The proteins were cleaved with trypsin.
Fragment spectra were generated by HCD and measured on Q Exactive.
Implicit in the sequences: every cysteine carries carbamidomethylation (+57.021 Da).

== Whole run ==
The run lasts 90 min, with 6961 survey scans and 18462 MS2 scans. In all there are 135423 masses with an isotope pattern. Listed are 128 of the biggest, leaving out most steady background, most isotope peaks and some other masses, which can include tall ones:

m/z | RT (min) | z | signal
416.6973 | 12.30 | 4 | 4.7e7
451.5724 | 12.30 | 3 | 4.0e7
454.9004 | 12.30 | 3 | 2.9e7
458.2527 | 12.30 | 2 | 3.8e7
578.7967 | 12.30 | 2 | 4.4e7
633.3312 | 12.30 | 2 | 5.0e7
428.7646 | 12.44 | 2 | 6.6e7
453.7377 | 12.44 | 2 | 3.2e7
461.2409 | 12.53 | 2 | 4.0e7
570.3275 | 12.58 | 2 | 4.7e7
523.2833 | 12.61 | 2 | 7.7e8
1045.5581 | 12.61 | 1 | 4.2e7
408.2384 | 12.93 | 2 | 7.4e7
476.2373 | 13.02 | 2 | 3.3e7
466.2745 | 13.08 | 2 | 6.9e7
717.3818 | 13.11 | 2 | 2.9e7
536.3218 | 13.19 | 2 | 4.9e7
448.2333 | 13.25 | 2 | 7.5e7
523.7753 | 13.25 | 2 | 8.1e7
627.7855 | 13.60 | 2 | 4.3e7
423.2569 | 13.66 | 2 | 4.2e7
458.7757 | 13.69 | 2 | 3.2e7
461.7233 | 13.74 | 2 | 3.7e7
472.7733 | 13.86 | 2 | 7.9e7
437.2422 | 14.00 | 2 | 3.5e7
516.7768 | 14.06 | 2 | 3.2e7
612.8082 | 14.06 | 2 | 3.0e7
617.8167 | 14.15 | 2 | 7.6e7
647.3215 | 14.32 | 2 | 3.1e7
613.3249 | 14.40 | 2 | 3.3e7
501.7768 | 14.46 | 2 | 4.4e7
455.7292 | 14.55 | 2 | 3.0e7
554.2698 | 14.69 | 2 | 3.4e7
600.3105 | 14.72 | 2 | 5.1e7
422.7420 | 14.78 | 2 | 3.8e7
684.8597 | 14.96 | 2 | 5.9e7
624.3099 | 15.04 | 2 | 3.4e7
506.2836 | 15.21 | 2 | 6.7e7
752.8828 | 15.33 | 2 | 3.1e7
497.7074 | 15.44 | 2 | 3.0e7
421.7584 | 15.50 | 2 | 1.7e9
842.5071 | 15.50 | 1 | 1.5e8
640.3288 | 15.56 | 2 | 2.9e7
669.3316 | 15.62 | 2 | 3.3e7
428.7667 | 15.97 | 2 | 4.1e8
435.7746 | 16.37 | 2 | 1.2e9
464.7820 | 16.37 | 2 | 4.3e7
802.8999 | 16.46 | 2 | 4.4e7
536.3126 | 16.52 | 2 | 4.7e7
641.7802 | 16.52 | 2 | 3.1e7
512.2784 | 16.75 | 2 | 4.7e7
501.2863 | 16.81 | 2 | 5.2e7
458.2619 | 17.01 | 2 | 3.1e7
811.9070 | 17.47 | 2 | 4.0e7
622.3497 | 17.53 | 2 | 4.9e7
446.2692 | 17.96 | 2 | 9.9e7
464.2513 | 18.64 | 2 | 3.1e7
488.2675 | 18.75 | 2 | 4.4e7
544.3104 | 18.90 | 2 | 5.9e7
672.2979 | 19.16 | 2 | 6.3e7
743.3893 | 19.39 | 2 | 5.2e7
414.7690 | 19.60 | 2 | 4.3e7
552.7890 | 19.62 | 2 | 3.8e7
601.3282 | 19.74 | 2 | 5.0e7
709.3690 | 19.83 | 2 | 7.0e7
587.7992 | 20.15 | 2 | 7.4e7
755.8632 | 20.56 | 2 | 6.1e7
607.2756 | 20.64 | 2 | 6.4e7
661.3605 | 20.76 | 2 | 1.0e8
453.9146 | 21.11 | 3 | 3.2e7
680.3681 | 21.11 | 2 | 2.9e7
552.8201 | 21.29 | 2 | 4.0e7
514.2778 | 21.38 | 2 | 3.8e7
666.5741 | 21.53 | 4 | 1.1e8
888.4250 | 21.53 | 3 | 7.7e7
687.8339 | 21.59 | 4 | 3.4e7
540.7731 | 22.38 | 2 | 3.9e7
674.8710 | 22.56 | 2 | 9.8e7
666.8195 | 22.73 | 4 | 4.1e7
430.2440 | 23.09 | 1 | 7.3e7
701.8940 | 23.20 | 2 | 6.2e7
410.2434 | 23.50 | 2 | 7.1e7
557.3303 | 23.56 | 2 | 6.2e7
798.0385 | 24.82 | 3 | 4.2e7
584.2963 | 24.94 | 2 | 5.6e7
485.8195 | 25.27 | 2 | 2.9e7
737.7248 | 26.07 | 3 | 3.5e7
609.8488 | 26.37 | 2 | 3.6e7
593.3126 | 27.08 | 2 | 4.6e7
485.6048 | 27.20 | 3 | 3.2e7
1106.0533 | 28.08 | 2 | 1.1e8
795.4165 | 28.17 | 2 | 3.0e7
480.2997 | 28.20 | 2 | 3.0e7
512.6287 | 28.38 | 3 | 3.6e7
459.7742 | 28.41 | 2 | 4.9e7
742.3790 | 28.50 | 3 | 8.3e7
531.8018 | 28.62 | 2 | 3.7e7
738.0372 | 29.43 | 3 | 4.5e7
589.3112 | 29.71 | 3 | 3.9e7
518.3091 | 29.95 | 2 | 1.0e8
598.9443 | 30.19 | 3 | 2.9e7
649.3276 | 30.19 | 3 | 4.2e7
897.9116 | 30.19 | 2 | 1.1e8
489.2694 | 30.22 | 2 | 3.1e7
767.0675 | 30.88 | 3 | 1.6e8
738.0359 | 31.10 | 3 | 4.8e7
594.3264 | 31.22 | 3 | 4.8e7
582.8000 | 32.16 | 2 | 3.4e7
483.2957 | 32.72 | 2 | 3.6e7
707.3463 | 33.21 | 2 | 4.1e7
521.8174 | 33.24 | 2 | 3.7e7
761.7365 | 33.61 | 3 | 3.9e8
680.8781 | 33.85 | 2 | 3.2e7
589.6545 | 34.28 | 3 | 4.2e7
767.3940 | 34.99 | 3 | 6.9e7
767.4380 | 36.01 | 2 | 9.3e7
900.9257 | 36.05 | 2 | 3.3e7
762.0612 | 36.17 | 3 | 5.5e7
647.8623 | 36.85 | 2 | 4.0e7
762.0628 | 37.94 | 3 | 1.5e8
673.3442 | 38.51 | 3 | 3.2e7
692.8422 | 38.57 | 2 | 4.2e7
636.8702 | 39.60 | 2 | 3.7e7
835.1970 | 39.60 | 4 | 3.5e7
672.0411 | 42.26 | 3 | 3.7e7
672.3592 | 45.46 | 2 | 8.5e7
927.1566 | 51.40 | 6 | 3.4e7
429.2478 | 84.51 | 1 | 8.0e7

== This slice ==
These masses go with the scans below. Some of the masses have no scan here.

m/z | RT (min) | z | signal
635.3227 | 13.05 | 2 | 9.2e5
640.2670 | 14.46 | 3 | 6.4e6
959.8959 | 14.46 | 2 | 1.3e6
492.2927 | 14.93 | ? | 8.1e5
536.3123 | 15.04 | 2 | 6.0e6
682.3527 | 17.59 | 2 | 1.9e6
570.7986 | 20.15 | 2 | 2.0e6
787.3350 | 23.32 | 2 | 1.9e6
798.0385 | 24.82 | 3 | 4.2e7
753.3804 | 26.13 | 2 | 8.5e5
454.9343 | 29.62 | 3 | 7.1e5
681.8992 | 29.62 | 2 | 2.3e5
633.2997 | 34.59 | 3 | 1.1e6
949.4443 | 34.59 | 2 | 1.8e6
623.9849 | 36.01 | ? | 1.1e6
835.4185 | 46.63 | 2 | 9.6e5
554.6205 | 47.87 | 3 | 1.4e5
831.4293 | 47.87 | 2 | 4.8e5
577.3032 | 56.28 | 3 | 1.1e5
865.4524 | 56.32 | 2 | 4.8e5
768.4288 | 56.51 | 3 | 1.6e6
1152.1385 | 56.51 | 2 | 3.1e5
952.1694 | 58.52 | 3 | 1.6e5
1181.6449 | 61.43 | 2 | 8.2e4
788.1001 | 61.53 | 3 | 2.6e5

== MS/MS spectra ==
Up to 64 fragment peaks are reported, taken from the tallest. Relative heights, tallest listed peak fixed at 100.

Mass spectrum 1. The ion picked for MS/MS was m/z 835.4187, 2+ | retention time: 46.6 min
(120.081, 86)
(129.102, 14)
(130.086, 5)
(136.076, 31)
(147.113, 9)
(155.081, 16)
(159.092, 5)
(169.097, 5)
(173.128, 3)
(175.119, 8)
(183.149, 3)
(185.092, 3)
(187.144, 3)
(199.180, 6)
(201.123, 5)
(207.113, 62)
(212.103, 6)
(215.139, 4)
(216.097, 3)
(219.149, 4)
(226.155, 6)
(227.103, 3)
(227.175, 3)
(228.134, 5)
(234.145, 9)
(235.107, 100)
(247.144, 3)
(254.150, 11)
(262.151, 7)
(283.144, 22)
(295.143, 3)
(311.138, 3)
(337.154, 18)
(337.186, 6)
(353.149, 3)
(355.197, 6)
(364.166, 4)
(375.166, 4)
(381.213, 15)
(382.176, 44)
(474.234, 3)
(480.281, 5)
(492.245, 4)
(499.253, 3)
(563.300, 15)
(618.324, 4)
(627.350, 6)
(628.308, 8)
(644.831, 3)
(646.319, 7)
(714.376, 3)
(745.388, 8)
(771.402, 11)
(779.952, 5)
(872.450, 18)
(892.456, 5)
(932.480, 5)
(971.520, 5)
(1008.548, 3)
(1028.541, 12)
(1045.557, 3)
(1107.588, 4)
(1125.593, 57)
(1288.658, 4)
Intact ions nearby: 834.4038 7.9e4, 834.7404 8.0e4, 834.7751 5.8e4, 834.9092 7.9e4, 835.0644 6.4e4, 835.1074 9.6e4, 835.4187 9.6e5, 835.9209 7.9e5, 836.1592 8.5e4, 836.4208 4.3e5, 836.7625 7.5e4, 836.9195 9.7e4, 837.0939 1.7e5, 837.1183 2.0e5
Match: SFFYPGVTGSFVFSK (very strong)
Peak assignments: 235.107 b(2)+; 120.081 imm F; 207.113 a(2)+; 1125.593 y(11)+; 382.176 b(3)+; 136.076 imm Y; 283.144 internal-FY-CO; 872.450 y(8)+; 155.081 internal-PG; 563.300 y(11)++; 381.213 y(3)+; 129.102 y(1)-H2O+; 1028.541 y(10)+; 254.150 internal-PGV; 771.402 y(7)+; 234.145 y(2)+; 147.113 y(1)+; 355.197 internal-PGVT; 627.350 y(5)+; 480.281 y(4)+; 201.123 internal-VT; 971.520 y(9)+; 130.086 y(1)-NH3+; 1107.588 y(11)-H2O+; 219.149 internal-FV-CO; 364.166 b(3)-H2O+; 1288.658 y(12)+; 173.128 internal-VT-CO; 644.831 y(12)++; 499.253 internal-PGVTGS; 311.138 internal-FY; 247.144 internal-FV; 714.376 y(6)+; 295.143 internal-FF

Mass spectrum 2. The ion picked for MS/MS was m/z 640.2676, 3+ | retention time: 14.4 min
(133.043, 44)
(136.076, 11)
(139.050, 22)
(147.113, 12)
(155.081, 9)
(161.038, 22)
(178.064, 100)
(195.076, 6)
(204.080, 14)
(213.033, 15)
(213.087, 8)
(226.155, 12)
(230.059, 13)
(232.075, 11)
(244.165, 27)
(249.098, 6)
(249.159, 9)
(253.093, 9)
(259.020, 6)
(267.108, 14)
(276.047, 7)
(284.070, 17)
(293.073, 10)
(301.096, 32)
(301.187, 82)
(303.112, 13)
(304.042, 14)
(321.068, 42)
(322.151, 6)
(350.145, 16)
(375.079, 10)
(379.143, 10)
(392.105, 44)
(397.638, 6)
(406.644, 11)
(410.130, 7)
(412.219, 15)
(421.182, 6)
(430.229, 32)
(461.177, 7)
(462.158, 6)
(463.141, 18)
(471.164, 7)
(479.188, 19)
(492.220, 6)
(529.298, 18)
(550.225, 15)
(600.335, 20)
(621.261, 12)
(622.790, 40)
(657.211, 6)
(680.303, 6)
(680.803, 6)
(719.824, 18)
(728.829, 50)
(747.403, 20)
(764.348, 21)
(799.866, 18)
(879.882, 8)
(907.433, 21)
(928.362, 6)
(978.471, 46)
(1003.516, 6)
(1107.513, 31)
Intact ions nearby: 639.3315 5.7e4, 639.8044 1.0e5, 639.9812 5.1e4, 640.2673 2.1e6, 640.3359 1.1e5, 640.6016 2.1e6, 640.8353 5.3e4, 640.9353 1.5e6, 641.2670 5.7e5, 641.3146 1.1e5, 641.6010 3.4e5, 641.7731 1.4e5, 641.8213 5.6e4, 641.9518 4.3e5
Match: CCAAPDHEACFAVEGPK (very strong)
Peak assignments: 301.187 y(3)+; 728.829 y(13)++; 978.471 y(9)+; 133.043 a(1)+; 392.105 b(3)+; 321.068 b(2)+; 622.790 y(11)++; 430.229 y(4)+; 1107.513 y(10)+; 244.165 y(2)+; 907.433 y(8)+; 764.348 y(14)++; 747.403 y(7)+; 600.335 y(6)+; 479.188 internal-PDHE; 799.866 y(15)++; 719.824 y(13)-H2O++; 463.141 b(4)+; 529.298 y(5)+; 350.145 internal-PDH; 550.225 internal-PDHEA; 412.219 y(4)-H2O+; 267.108 internal-HE; 204.080 internal-CA-CO; 303.112 internal-CAA; 147.113 y(1)+; 226.155 y(2)-H2O+; 232.075 internal-CA; 406.644 b(7)++; 293.073 a(2)+; 379.143 internal-ACF; 253.093 internal-DH; 155.081 internal-GP; 879.882 y(16)++; 213.087 internal-PD; 471.164 b(8)++; 680.803 y(12)++ isotope; 421.182 internal-APDH; 462.158 b(8)-H2O++; 397.638 b(7)-H2O++; 657.211 b(6)-H2O+; 249.098 internal-HE-H2O; 680.303 y(12)++

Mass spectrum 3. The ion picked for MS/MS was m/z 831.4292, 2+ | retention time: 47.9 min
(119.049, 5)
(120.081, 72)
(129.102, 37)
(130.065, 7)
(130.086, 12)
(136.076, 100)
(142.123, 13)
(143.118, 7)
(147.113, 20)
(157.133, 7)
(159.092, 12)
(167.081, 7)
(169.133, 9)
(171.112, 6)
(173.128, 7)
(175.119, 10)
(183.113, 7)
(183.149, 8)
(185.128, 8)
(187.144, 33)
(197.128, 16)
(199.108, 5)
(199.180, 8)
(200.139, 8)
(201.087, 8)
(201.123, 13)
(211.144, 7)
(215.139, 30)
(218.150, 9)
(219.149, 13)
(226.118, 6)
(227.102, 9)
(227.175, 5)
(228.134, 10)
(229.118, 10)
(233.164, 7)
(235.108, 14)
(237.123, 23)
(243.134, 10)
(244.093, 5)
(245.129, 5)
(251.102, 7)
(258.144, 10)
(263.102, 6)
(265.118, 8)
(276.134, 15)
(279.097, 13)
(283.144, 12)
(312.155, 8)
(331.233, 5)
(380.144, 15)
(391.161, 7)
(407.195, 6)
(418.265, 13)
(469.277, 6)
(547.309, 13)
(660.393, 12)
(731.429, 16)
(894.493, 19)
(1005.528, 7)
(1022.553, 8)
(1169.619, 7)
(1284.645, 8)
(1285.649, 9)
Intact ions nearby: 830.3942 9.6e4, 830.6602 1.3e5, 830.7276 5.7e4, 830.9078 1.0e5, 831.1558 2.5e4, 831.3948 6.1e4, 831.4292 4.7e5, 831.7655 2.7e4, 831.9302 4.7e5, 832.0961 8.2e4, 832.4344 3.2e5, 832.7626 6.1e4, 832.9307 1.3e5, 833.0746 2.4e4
Match: ITYDFQYAIESLAK (very strong)
Peak assignments: 136.076 imm Y; 120.081 imm F; 129.102 y(1)-H2O+; 187.144 a(2)+; 215.139 b(2)+; 237.123 internal-TY-CO; 147.113 y(1)+; 894.493 y(8)+; 197.128 b(2)-H2O+; 731.429 y(7)+; 380.144 internal-TYD; 276.134 internal-FQ; 235.108 internal-YA; 418.265 y(4)+; 279.097 internal-YD; 201.123 y(2)-NH3+; 547.309 y(5)+; 660.393 y(6)+; 130.086 y(1)-NH3+; 243.134 internal-IE; 218.150 y(2)+; 1285.649 y(11)+ isotope; 1284.645 y(11)+; 265.118 internal-TY; 185.128 internal-AI; 1022.553 y(9)+; 200.139 y(2)-H2O+; 1169.619 y(10)+; 391.161 internal-DFQ; 1005.528 y(9)-NH3+; 157.133 internal-AI-CO; 251.102 internal-YD-CO; 263.102 internal-DF; 331.233 y(3)+

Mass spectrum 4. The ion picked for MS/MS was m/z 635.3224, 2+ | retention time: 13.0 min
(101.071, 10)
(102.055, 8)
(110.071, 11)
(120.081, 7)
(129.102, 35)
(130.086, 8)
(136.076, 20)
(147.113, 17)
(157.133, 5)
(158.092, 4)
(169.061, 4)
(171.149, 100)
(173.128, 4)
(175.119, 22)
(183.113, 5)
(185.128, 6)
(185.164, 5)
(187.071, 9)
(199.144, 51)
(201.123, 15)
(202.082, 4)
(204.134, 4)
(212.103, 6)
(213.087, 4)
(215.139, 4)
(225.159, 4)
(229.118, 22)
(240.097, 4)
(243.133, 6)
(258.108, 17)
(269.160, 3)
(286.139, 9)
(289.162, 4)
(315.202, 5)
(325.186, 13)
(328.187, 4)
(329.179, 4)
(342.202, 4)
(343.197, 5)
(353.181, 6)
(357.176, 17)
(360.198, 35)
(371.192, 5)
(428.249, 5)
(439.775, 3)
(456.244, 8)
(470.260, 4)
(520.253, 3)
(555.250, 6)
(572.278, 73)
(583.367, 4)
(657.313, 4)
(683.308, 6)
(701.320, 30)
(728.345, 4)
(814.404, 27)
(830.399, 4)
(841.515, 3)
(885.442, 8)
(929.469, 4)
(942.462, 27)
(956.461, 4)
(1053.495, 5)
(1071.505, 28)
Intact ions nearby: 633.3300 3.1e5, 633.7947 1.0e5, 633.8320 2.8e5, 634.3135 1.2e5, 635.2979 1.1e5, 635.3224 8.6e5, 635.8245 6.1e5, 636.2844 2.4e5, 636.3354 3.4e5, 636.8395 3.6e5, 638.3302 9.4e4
Match: VVEGAIEPDANR (strong)
Peak assignments: 171.149 a(2)+; 572.278 y(5)+; 199.144 b(2)+; 360.198 y(3)+; 701.320 y(6)+; 1071.505 y(10)+; 942.462 y(9)+; 814.404 y(7)+; 175.119 y(1)+; 229.118 internal-VE; 258.108 internal-EGA; 357.176 internal-VEGA; 201.123 internal-VE-CO; 187.071 internal-EG; 286.139 internal-VEG; 102.055 imm E; 885.442 y(8)+; 456.244 b(5)+; 683.308 y(6)-H2O+; 555.250 y(5)-NH3+; 243.133 internal-IE; 185.128 internal-AI; 1053.495 y(10)-H2O+; 428.249 a(5)+; 157.133 internal-AI-CO; 371.192 internal-EGAI; 158.092 y(1)-NH3+; 240.097 internal-EGA-H2O; 328.187 b(3)+; 215.139 internal-IE-CO; 213.087 internal-PD; 289.162 y(2)+; 169.061 internal-EG-H2O

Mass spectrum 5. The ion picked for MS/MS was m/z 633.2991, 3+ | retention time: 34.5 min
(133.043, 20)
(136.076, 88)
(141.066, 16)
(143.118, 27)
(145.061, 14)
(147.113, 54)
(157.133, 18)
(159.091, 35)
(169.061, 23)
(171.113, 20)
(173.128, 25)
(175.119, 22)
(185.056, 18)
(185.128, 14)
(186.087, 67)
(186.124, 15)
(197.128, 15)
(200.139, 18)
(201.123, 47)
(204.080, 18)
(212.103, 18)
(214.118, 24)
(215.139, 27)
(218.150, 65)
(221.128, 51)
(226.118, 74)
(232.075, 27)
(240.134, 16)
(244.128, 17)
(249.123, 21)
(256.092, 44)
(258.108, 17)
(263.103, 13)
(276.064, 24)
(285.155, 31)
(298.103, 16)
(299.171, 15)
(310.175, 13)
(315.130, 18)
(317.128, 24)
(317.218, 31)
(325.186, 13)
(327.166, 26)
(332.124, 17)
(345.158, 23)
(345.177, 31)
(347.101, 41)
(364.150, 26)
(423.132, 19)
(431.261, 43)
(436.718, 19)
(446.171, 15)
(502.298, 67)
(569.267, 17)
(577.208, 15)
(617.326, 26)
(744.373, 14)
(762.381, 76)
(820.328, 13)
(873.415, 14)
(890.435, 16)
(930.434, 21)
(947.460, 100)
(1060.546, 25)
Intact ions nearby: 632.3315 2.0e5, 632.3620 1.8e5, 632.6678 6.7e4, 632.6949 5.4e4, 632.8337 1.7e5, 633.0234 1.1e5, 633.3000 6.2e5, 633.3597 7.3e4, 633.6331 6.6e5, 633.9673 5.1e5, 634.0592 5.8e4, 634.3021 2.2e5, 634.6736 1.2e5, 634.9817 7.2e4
Match: GSVTFDCALGQEMANVAK (very strong)
Peak assignments: 947.460 y(9)+; 762.381 y(7)+; 226.118 b(3)-H2O+; 186.087 internal-GQ; 502.298 y(5)+; 218.150 y(2)+; 147.113 y(1)+; 221.128 internal-TF-CO; 201.123 y(2)-NH3+; 431.261 y(4)+; 347.101 internal-DCA; 285.155 internal-ANV; 345.177 b(4)+; 317.218 y(3)+; 232.075 internal-CA; 143.118 internal-LG-CO; 364.150 internal-TFD; 327.166 b(4)-H2O+; 1060.546 y(10)+; 276.064 internal-DC; 317.128 internal-MAN; 214.118 internal-NV; 345.158 internal-CAL; 249.123 internal-TF; 930.434 y(9)-NH3+; 133.043 imm C(cam); 171.113 internal-LG; 423.132 internal-FDC; 436.718 y(8)-H2O++; 200.139 y(2)-H2O+; 315.130 internal-GQE; 157.133 internal-AL-CO; 204.080 internal-CA-CO; 332.124 internal-EMA; 244.128 b(3)+; 258.108 internal-QE; 890.435 y(8)+; 446.171 internal-GQEM; 186.124 internal-NV-CO; 299.171 internal-LGQ; 744.373 y(7)-H2O+; 145.061 b(2)+; 873.415 y(8)-NH3+; 185.128 internal-AL; 820.328 b(8)-H2O+; 263.103 internal-FD

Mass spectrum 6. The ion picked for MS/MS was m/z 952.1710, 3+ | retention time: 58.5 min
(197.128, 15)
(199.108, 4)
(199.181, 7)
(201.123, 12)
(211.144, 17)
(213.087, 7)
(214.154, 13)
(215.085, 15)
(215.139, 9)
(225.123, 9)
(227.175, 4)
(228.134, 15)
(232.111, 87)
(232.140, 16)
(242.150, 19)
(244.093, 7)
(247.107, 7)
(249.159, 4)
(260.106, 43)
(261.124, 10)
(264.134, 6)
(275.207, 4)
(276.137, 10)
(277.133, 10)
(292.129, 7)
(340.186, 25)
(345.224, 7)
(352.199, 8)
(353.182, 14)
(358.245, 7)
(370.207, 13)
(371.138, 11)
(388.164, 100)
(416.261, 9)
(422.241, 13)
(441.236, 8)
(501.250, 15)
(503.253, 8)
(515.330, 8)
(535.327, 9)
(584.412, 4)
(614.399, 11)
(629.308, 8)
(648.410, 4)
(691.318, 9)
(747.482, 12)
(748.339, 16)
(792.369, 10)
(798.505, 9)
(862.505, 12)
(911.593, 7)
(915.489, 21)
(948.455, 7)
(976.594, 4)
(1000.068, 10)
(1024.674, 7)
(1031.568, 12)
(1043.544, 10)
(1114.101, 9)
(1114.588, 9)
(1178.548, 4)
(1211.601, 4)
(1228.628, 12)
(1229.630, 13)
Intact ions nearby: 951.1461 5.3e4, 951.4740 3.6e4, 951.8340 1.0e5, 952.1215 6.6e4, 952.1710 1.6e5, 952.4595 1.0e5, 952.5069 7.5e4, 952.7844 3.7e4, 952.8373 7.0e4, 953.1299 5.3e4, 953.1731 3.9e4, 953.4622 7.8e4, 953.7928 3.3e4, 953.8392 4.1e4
Match: CVQIQYPIETGSGFNALIDVLLM(ox)KK picked at isotope +1 (strong)
Peak assignments: 388.164 b(3)+; 232.111 a(2)+; 260.106 b(2)+; 340.186 internal-PIE; 242.150 internal-QI; 211.144 internal-PI; 501.250 b(4)+; 228.134 internal-VQ; 370.207 internal-QIQ; 214.154 internal-QI-CO; 422.241 y(3)+; 747.482 y(6)+; 1031.568 y(19)++; 862.505 y(7)+; 371.138 b(3)-NH3+; 276.137 internal-M(ox)K; 792.369 b(6)+; 261.124 internal-YP; 535.327 y(4)+; 798.505 y(7)-CH4SO+; 503.253 internal-YPIE; 441.236 internal-PIET; 629.308 b(5)+; 358.245 y(3)-CH4SO+; 1024.674 y(9)-CH4SO+; 199.181 internal-LI-CO; 911.593 y(8)-CH4SO+; 292.129 internal-QY; 264.134 internal-QY-CO; 227.175 internal-LI; 584.412 y(5)-CH4SO+; 275.207 y(2)+; 648.410 y(5)+

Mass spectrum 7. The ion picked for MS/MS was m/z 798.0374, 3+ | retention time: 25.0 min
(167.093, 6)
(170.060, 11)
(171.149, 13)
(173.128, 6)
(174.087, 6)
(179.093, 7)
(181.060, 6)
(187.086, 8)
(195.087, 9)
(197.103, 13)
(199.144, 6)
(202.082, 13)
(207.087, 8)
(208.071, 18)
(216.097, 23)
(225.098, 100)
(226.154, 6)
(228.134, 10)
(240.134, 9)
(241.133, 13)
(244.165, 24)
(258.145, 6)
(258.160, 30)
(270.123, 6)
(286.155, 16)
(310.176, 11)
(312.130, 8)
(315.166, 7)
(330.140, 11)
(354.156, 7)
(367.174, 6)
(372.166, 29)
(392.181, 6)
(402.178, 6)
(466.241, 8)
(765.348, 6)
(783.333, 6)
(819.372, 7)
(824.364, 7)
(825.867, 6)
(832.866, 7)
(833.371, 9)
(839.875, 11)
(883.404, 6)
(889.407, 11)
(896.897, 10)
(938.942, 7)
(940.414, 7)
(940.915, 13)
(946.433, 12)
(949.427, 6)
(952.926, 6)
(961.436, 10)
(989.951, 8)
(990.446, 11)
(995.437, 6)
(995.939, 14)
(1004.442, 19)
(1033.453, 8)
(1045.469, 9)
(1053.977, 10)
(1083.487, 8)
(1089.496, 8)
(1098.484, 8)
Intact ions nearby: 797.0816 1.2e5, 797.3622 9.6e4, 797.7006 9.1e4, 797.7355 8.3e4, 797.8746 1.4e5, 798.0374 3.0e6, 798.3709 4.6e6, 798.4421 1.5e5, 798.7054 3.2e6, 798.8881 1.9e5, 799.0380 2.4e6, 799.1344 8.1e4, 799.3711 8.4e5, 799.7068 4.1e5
Match: no peptide assigned

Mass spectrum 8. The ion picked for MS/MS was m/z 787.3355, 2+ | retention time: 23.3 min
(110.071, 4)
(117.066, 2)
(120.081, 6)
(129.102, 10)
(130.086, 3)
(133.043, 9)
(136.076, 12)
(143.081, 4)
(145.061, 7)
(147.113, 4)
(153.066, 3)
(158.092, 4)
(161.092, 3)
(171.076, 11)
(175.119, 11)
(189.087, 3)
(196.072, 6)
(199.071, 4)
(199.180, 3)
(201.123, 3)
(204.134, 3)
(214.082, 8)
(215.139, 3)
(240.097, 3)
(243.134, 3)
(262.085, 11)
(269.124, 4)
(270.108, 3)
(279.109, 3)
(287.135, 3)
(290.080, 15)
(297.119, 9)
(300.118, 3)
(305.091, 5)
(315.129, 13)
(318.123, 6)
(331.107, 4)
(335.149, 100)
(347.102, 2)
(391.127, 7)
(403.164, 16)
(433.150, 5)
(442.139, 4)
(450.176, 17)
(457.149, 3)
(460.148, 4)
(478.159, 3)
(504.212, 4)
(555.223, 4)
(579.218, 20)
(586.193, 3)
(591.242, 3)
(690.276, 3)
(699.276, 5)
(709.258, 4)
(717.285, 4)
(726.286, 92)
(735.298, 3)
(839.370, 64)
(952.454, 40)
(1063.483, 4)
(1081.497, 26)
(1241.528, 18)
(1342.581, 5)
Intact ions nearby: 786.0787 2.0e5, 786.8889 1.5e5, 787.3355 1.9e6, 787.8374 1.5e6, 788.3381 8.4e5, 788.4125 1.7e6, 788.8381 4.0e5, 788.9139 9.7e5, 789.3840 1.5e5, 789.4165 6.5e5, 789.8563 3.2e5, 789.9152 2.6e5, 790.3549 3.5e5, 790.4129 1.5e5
Match: GSSTCELIFEDCR (very strong)
Peak assignments: 335.149 y(2)+; 726.286 y(5)+; 839.370 y(6)+; 952.454 y(7)+; 1081.497 y(8)+; 579.218 y(4)+; 1241.528 y(9)+; 450.176 y(3)+; 403.164 internal-CEL; 290.080 internal-CE; 315.129 b(4)-H2O+; 262.085 internal-TC; 171.076 internal-ST-H2O; 175.119 y(1)+; 133.043 imm C(cam); 214.082 b(3)-H2O+; 391.127 internal-TCE; 145.061 b(2)+; 120.081 imm F; 318.123 y(2)-NH3+; 433.150 y(3)-NH3+; 1342.581 y(10)+; 1063.483 y(8)-H2O+; 504.212 internal-TCEL; 717.285 b(7)-H2O+; 158.092 y(1)-NH3+; 709.258 y(5)-NH3+; 735.298 b(7)+; 243.134 internal-EL; 161.092 internal-ST-CO; 189.087 internal-ST; 215.139 internal-EL-CO; 478.159 internal-STCE; 117.066 a(2)+

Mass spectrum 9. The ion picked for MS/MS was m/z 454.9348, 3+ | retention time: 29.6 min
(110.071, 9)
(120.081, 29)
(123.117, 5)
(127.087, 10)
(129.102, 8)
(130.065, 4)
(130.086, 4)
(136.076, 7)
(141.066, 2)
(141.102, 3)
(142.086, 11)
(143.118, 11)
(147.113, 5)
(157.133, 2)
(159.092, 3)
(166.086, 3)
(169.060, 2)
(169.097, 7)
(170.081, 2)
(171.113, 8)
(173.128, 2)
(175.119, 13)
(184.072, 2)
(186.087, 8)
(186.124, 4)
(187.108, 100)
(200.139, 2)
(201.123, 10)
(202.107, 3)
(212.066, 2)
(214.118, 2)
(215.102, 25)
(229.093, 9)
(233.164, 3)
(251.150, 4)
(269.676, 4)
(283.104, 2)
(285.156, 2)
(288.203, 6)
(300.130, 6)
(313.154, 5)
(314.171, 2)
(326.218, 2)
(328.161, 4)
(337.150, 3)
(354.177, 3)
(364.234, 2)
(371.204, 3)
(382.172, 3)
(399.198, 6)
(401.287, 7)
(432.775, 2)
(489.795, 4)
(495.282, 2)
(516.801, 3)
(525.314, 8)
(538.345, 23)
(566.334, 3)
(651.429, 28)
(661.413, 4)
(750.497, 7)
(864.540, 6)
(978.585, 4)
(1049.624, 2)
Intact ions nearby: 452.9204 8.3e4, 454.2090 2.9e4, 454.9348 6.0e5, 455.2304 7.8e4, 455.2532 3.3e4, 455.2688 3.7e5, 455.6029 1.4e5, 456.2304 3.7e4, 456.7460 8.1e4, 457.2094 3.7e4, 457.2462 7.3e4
Match: DVVANNVIHLLR (very strong)
Peak assignments: 187.108 a(2)+; 651.429 y(5)+; 215.102 b(2)+; 538.345 y(4)+; 175.119 y(1)+; 143.118 internal-VA-CO; 110.071 imm H; 229.093 internal-NN; 186.087 internal-AN; 171.113 internal-VA; 525.314 y(9)++; 401.287 y(3)+; 750.497 y(6)+; 288.203 y(2)+; 399.198 internal-VANN; 300.130 internal-ANN; 864.540 y(7)+; 489.795 y(8)++; 251.150 internal-IH; 186.124 internal-NV-CO; 978.585 y(8)+; 269.676 y(4)++; 328.161 internal-NNV; 516.801 y(9)-NH3++; 566.334 y(10)-NH3++; 364.234 internal-IHL; 214.118 internal-NV; 314.171 b(3)+; 432.775 y(7)++; 285.156 internal-VAN; 326.218 y(5)++; 1049.624 y(9)+

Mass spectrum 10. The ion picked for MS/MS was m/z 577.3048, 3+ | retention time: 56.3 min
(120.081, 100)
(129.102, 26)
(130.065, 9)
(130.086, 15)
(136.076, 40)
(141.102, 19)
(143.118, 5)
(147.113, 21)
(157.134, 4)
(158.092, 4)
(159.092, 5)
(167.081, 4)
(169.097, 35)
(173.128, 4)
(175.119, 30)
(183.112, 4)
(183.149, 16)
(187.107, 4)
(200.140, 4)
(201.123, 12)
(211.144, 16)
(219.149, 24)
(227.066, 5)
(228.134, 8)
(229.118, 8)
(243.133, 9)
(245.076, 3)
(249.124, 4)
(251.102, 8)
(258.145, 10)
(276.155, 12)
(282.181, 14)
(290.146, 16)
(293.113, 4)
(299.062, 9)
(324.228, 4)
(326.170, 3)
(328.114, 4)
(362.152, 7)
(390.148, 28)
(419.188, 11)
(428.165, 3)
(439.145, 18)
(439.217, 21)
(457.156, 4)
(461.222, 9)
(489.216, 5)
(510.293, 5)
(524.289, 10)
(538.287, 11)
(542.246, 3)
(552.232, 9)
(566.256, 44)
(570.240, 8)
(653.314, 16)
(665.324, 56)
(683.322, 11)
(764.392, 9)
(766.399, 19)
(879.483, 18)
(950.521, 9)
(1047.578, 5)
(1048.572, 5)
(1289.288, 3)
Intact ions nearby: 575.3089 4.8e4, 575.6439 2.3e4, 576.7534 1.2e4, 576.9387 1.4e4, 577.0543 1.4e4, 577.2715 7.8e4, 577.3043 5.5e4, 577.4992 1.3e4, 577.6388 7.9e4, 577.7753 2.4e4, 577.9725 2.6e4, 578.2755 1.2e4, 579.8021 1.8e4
Match: EDDPLLPAILDVYEK (very strong)
Peak assignments: 136.076 imm Y; 129.102 y(1)-H2O+; 439.217 y(3)+; 147.113 y(1)+; 766.399 y(6)+; 439.145 b(4)-H2O+; 879.483 y(7)+; 653.314 y(5)+; 130.086 y(1)-NH3+; 282.181 internal-LPA; 276.155 y(2)+; 538.287 y(4)+; 683.322 b(6)+; 524.289 y(9)++; 258.145 y(2)-H2O+; 552.232 b(5)-H2O+; 950.521 y(8)+; 570.240 b(5)+; 1048.572 y(9)+ isotope; 227.066 b(2)-H2O+; 1047.578 y(9)+; 510.293 internal-PAILD; 324.228 internal-PLL; 457.156 b(4)+; 328.114 internal-DDP; 542.246 a(5)+; 326.170 internal-DPL; 245.076 b(2)+

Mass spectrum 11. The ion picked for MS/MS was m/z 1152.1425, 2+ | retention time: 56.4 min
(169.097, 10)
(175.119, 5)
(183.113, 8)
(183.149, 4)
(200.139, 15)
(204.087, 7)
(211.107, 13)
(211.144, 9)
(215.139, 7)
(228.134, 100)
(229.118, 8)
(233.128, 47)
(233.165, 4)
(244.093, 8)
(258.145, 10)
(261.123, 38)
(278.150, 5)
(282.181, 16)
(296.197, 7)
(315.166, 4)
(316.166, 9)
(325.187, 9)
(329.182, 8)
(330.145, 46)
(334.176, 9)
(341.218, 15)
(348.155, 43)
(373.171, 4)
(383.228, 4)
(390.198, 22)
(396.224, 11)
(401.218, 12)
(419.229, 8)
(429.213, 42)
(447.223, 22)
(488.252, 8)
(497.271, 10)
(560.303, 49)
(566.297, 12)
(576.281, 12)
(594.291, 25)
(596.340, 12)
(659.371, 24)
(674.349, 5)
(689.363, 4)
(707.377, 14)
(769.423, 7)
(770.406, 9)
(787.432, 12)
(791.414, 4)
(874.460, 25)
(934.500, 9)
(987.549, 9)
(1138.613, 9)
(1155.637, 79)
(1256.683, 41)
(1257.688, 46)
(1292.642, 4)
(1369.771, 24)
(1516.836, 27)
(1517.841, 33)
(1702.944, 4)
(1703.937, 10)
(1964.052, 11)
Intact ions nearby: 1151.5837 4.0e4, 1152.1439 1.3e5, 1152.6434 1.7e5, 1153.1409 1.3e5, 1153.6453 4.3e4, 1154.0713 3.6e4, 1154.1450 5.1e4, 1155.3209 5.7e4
Match: INIPYSVFITPALSQVGLNEK (very strong)
Peak assignments: 228.134 b(2)+; 1155.637 y(11)+; 560.303 y(5)+; 233.128 internal-PY-CO; 330.145 internal-PYS-H2O; 1257.688 y(12)+ isotope; 348.155 internal-PYS; 1256.683 y(12)+; 261.123 internal-PY; 1517.841 b(14)+ isotope; 1516.836 b(14)+; 874.460 y(8)+; 594.291 internal-PYSVF; 1369.771 y(13)+; 659.371 y(6)+; 390.198 y(3)+; 447.223 internal-PYSV; 282.181 internal-PAL; 200.139 a(2)+; 341.218 b(3)+; 707.377 internal-PYSVFI; 211.107 b(2)-NH3+; 787.432 b(7)+; 596.340 internal-PALSQV; 169.097 internal-PA; 258.145 y(2)-H2O+; 497.271 internal-PALSQ; 325.187 internal-NIP; 316.166 internal-SVF-H2O; 211.144 internal-IP; 770.406 b(7)-NH3+; 334.176 internal-SVF; 987.549 y(9)+; 934.500 b(8)+; 1138.613 y(11)-NH3+; 488.252 internal-NIPY; 244.093 internal-NE; 329.182 internal-LSQ; 215.139 internal-IT; 769.423 b(7)-H2O+; 373.171 y(3)-NH3+; 1702.944 y(16)+; 183.149 internal-IP-CO; 383.228 internal-ITPA; 315.166 internal-SQV

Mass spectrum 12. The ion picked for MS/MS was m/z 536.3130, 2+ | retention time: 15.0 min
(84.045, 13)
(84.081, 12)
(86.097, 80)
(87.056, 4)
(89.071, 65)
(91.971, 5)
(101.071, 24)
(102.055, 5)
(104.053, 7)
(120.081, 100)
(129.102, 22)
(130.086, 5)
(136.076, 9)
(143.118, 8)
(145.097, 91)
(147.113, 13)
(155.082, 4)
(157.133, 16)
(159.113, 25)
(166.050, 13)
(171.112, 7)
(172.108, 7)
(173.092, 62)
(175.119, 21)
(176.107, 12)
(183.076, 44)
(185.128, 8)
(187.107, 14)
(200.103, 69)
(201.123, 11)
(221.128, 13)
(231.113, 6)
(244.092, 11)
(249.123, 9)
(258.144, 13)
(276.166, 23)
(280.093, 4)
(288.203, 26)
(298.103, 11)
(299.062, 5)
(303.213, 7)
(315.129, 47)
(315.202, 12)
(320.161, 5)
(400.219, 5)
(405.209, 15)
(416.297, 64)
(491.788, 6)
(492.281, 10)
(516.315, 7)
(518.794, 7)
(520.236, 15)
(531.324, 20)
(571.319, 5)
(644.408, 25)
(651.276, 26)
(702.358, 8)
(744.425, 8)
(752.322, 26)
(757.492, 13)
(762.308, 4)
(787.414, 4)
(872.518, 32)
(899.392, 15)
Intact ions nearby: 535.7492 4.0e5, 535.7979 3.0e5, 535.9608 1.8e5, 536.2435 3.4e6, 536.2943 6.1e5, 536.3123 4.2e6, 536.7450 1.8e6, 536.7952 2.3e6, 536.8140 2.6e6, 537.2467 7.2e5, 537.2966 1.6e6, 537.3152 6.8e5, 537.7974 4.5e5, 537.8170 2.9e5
Match: AQDILDIRK (very strong)
Peak assignments: 86.097 imm L/I; 200.103 b(2)+; 416.297 y(3)+; 315.129 b(3)+; 183.076 b(2)-NH3+; 872.518 y(7)+; 644.408 y(5)+; 101.071 imm Q; 129.102 y(1)-H2O+; 531.324 y(4)+; 147.113 y(1)+; 757.492 y(6)+; 84.045 imm Q-NH3; 84.081 imm K-NH3; 298.103 b(3)-NH3+; 492.281 y(8)-NH3++; 303.213 y(2)+; 172.108 a(2)+; 491.788 y(8)-H2O++; 130.086 y(1)-NH3+

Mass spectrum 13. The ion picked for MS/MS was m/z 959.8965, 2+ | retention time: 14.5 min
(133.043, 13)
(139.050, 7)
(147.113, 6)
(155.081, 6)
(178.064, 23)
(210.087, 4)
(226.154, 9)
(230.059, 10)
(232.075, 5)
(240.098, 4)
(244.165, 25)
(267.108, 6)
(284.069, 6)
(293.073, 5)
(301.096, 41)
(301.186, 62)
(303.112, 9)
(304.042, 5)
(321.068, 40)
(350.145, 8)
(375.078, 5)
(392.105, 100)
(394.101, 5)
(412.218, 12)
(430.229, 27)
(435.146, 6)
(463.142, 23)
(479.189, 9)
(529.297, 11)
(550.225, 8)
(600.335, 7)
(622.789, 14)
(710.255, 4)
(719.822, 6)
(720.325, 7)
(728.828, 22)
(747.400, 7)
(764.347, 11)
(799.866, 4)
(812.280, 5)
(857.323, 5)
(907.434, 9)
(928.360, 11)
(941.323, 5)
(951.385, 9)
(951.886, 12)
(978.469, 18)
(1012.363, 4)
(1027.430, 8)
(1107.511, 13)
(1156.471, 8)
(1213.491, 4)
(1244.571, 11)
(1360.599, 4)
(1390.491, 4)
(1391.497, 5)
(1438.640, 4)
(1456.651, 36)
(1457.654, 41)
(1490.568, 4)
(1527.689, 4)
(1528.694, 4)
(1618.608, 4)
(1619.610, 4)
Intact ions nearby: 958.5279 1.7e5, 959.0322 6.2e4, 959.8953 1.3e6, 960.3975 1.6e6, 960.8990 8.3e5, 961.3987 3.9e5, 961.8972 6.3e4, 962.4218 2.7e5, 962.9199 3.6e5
The same neutral mass as scan 2, in a different charge state and at about the same time. Recurring here: that scan's y(7)+, y(8)+, y(9)+, y(10)+, y(11)++, y(13)++, y(14)++ and y(15)++.
Match: CCAAPDHEACFAVEGPK (very strong)
Peak assignments: 392.105 b(3)+; 301.186 y(3)+; 1457.654 y(13)+ isotope; 321.068 b(2)+; 1456.651 y(13)+; 430.229 y(4)+; 244.165 y(2)+; 463.142 b(4)+; 728.828 y(13)++; 978.469 y(9)+; 622.789 y(11)++; 133.043 a(1)+; 1107.511 y(10)+; 412.218 y(4)-H2O+; 951.886 prec-NH3++ isotope; 1244.571 y(11)+; 529.297 y(5)+; 764.347 y(14)++; 951.385 prec-NH3++; 226.154 y(2)-H2O+; 479.189 internal-PDHE; 303.112 internal-CAA; 907.434 y(8)+; 350.145 internal-PDH; 550.225 internal-PDHEA; 600.335 y(6)+; 720.325 y(13)-H2O++ isotope; 747.400 y(7)+; 147.113 y(1)+; 155.081 internal-GP; 267.108 internal-HE; 435.146 a(4)+; 719.822 y(13)-H2O++; 812.280 b(7)+; 941.323 b(8)+; 293.073 a(2)+; 232.075 internal-CA; 1391.497 b(12)+ isotope; 1619.610 b(14)+ isotope; 1528.694 y(14)+ isotope; 710.255 internal-PDHEAC; 799.866 y(15)++; 1390.491 b(12)+; 1438.640 y(13)-H2O+; 1527.689 y(14)+; 1618.608 b(14)+; 1012.363 b(9)+

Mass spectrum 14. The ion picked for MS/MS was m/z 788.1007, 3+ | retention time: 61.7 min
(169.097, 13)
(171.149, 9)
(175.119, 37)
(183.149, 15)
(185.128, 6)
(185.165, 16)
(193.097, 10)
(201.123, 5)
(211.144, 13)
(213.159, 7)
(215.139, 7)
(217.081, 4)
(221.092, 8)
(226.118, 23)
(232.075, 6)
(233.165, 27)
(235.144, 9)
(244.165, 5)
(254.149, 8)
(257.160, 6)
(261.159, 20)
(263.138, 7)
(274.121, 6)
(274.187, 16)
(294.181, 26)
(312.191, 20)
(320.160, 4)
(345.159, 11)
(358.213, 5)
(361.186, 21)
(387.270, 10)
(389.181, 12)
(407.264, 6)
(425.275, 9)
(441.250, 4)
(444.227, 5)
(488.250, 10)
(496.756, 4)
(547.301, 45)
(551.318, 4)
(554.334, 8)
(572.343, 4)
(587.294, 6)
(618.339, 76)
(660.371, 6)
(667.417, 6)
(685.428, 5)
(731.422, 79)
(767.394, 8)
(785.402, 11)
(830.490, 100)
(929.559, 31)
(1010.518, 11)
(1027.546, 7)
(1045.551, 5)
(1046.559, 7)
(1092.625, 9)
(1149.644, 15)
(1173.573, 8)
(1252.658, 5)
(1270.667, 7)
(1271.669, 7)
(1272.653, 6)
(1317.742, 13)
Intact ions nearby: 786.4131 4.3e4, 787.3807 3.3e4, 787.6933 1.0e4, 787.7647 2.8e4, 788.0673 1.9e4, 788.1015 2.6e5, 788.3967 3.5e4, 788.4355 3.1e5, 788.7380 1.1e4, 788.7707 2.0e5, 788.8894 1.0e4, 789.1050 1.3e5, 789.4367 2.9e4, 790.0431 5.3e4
Match: IFPLTLGSSEPAGYVVIACLVR (very strong)
Peak assignments: 830.490 y(7)+; 731.422 y(6)+; 618.339 y(5)+; 547.301 y(4)+; 175.119 y(1)+; 929.559 y(8)+; 233.165 a(2)+; 294.181 internal-PLT-H2O; 226.118 internal-PAG; 312.191 internal-PLT; 261.159 b(2)+; 185.165 internal-VI-CO; 274.187 y(2)+; 1149.644 y(10)+; 183.149 internal-PL-CO; 1317.742 y(12)+; 169.097 internal-PA; 211.144 internal-PL; 389.181 internal-PAGY; 345.159 internal-IAC; 193.097 internal-GY-CO; 387.270 y(3)+; 488.250 internal-PAGYV; 425.275 internal-PLTL; 1092.625 y(9)+; 235.144 internal-YV-CO; 221.092 internal-GY; 554.334 b(5)-H2O+; 1271.669 b(13)+ isotope; 213.159 internal-VI; 1270.667 b(13)+; 1027.546 b(10)-H2O+; 1046.559 b(10)+ isotope; 215.139 internal-LT; 263.138 internal-YV; 257.160 y(2)-NH3+; 232.075 internal-AC; 667.417 b(6)-H2O+; 274.121 internal-CL; 185.128 internal-IA; 1045.551 b(10)+; 685.428 b(6)+; 444.227 internal-VIAC; 1252.658 b(13)-H2O+; 358.213 b(3)+; 320.160 internal-GYV; 217.081 internal-SE; 572.343 b(5)+

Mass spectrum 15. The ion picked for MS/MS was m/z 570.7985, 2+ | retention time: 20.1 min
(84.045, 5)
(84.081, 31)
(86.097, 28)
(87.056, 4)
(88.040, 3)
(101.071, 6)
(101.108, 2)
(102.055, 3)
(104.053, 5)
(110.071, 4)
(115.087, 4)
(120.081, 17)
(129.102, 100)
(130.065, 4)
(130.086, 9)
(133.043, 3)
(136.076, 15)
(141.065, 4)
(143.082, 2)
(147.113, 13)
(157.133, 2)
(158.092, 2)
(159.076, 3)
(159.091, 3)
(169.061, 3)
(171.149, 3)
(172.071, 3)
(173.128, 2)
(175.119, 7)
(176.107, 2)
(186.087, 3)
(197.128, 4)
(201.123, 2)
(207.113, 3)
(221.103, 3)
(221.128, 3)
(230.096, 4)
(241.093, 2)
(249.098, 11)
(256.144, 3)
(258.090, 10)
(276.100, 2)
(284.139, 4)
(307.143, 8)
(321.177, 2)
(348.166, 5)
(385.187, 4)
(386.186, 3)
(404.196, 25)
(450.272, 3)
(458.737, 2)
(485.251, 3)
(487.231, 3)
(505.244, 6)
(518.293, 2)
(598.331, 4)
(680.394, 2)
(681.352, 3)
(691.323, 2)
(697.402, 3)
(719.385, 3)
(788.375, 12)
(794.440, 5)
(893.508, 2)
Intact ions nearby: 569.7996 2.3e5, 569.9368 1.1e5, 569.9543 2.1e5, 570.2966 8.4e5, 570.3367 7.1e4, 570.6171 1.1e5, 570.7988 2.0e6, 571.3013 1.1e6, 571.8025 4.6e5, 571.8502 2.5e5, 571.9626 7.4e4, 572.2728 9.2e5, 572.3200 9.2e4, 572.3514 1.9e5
Match: (pyro)-QLKPWTPCK (very strong)
Peak assignments: 129.102 y(1)-H2O+; 84.081 imm K-NH3; 86.097 imm L/I; 404.196 y(3)+; 147.113 y(1)+; 788.375 y(6)+; 130.086 y(1)-NH3+; 307.143 y(2)+; 505.244 y(4)+; 101.071 imm Q; 84.045 a(1)+; 197.128 a(2)+; 385.187 internal-PWT; 133.043 imm C(cam); 207.113 b(2)-H2O+; 386.186 y(3)-H2O+; 719.385 b(6)-H2O+; 487.231 y(4)-H2O+; 159.091 imm W; 450.272 b(4)+; 458.737 y(7)++; 101.108 imm K; 691.323 y(5)+

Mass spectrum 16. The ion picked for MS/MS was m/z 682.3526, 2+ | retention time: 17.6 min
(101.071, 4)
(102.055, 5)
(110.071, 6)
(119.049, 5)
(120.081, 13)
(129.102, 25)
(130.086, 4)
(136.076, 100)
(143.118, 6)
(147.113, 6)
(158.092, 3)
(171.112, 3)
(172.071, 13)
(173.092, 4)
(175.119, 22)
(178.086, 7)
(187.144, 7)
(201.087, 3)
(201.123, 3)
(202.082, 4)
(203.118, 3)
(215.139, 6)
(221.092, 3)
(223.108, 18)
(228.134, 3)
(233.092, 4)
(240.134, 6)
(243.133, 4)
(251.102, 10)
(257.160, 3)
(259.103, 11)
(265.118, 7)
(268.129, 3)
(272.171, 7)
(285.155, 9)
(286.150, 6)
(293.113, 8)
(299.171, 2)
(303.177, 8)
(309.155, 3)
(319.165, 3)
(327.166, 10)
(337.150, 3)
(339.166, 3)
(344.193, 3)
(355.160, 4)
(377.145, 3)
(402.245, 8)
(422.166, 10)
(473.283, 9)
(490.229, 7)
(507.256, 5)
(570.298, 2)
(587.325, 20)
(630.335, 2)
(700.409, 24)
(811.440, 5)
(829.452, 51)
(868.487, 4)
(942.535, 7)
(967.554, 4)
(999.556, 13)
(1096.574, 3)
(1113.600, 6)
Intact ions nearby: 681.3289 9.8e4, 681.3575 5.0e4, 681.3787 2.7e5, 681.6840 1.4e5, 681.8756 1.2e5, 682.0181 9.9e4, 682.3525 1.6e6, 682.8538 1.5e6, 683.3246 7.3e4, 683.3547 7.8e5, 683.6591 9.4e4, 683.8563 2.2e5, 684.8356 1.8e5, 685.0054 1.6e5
Match: YSNGIELNAVQR (very strong)
Peak assignments: 136.076 imm Y; 829.452 y(7)+; 700.409 y(6)+; 175.119 y(1)+; 587.325 y(5)+; 223.108 a(2)+; 172.071 internal-NG; 999.556 y(9)+; 259.103 internal-SNG; 422.166 b(4)+; 251.102 b(2)+; 473.283 y(4)+; 285.155 internal-NGI; 303.177 y(2)+; 402.245 y(3)+; 942.535 y(8)+; 1113.600 y(10)+; 215.139 internal-IE-CO; 286.150 y(2)-NH3+; 143.118 internal-GI-CO; 102.055 imm E; 811.440 y(7)-H2O+; 243.133 internal-IE; 202.082 internal-SN; 233.092 b(2)-H2O+; 101.071 imm Q; 158.092 y(1)-NH3+; 171.112 internal-GI; 337.150 a(3)+; 228.134 internal-LN; 1096.574 y(10)-NH3+; 299.171 internal-LNA; 570.298 y(5)-NH3+

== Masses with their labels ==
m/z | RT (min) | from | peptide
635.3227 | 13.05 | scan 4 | VVEGAIEPDANR
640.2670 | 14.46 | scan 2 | CCAAPDHEACFAVEGPK
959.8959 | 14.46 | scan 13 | CCAAPDHEACFAVEGPK
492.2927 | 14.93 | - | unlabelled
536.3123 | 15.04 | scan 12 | AQDILDIRK
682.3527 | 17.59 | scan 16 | YSNGIELNAVQR
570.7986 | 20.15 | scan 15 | (pyro)-QLKPWTPCK
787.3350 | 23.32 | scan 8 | GSSTCELIFEDCR
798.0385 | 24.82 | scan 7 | unlabelled
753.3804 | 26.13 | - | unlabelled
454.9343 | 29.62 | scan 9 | DVVANNVIHLLR
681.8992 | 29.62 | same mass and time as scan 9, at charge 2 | DVVANNVIHLLR
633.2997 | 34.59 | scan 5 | GSVTFDCALGQEMANVAK
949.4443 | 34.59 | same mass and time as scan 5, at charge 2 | GSVTFDCALGQEMANVAK
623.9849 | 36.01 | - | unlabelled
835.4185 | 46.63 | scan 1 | SFFYPGVTGSFVFSK
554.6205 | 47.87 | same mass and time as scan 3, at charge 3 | ITYDFQYAIESLAK
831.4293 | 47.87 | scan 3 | ITYDFQYAIESLAK
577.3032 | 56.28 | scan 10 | EDDPLLPAILDVYEK
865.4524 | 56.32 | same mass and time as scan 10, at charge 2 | EDDPLLPAILDVYEK
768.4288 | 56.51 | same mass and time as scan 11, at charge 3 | INIPYSVFITPALSQVGLNEK
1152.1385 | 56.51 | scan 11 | INIPYSVFITPALSQVGLNEK
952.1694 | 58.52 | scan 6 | CVQIQYPIETGSGFNALIDVLLM(ox)KK picked at isotope +1
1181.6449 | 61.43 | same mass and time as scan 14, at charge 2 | IFPLTLGSSEPAGYVVIACLVR
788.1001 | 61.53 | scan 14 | IFPLTLGSSEPAGYVVIACLVR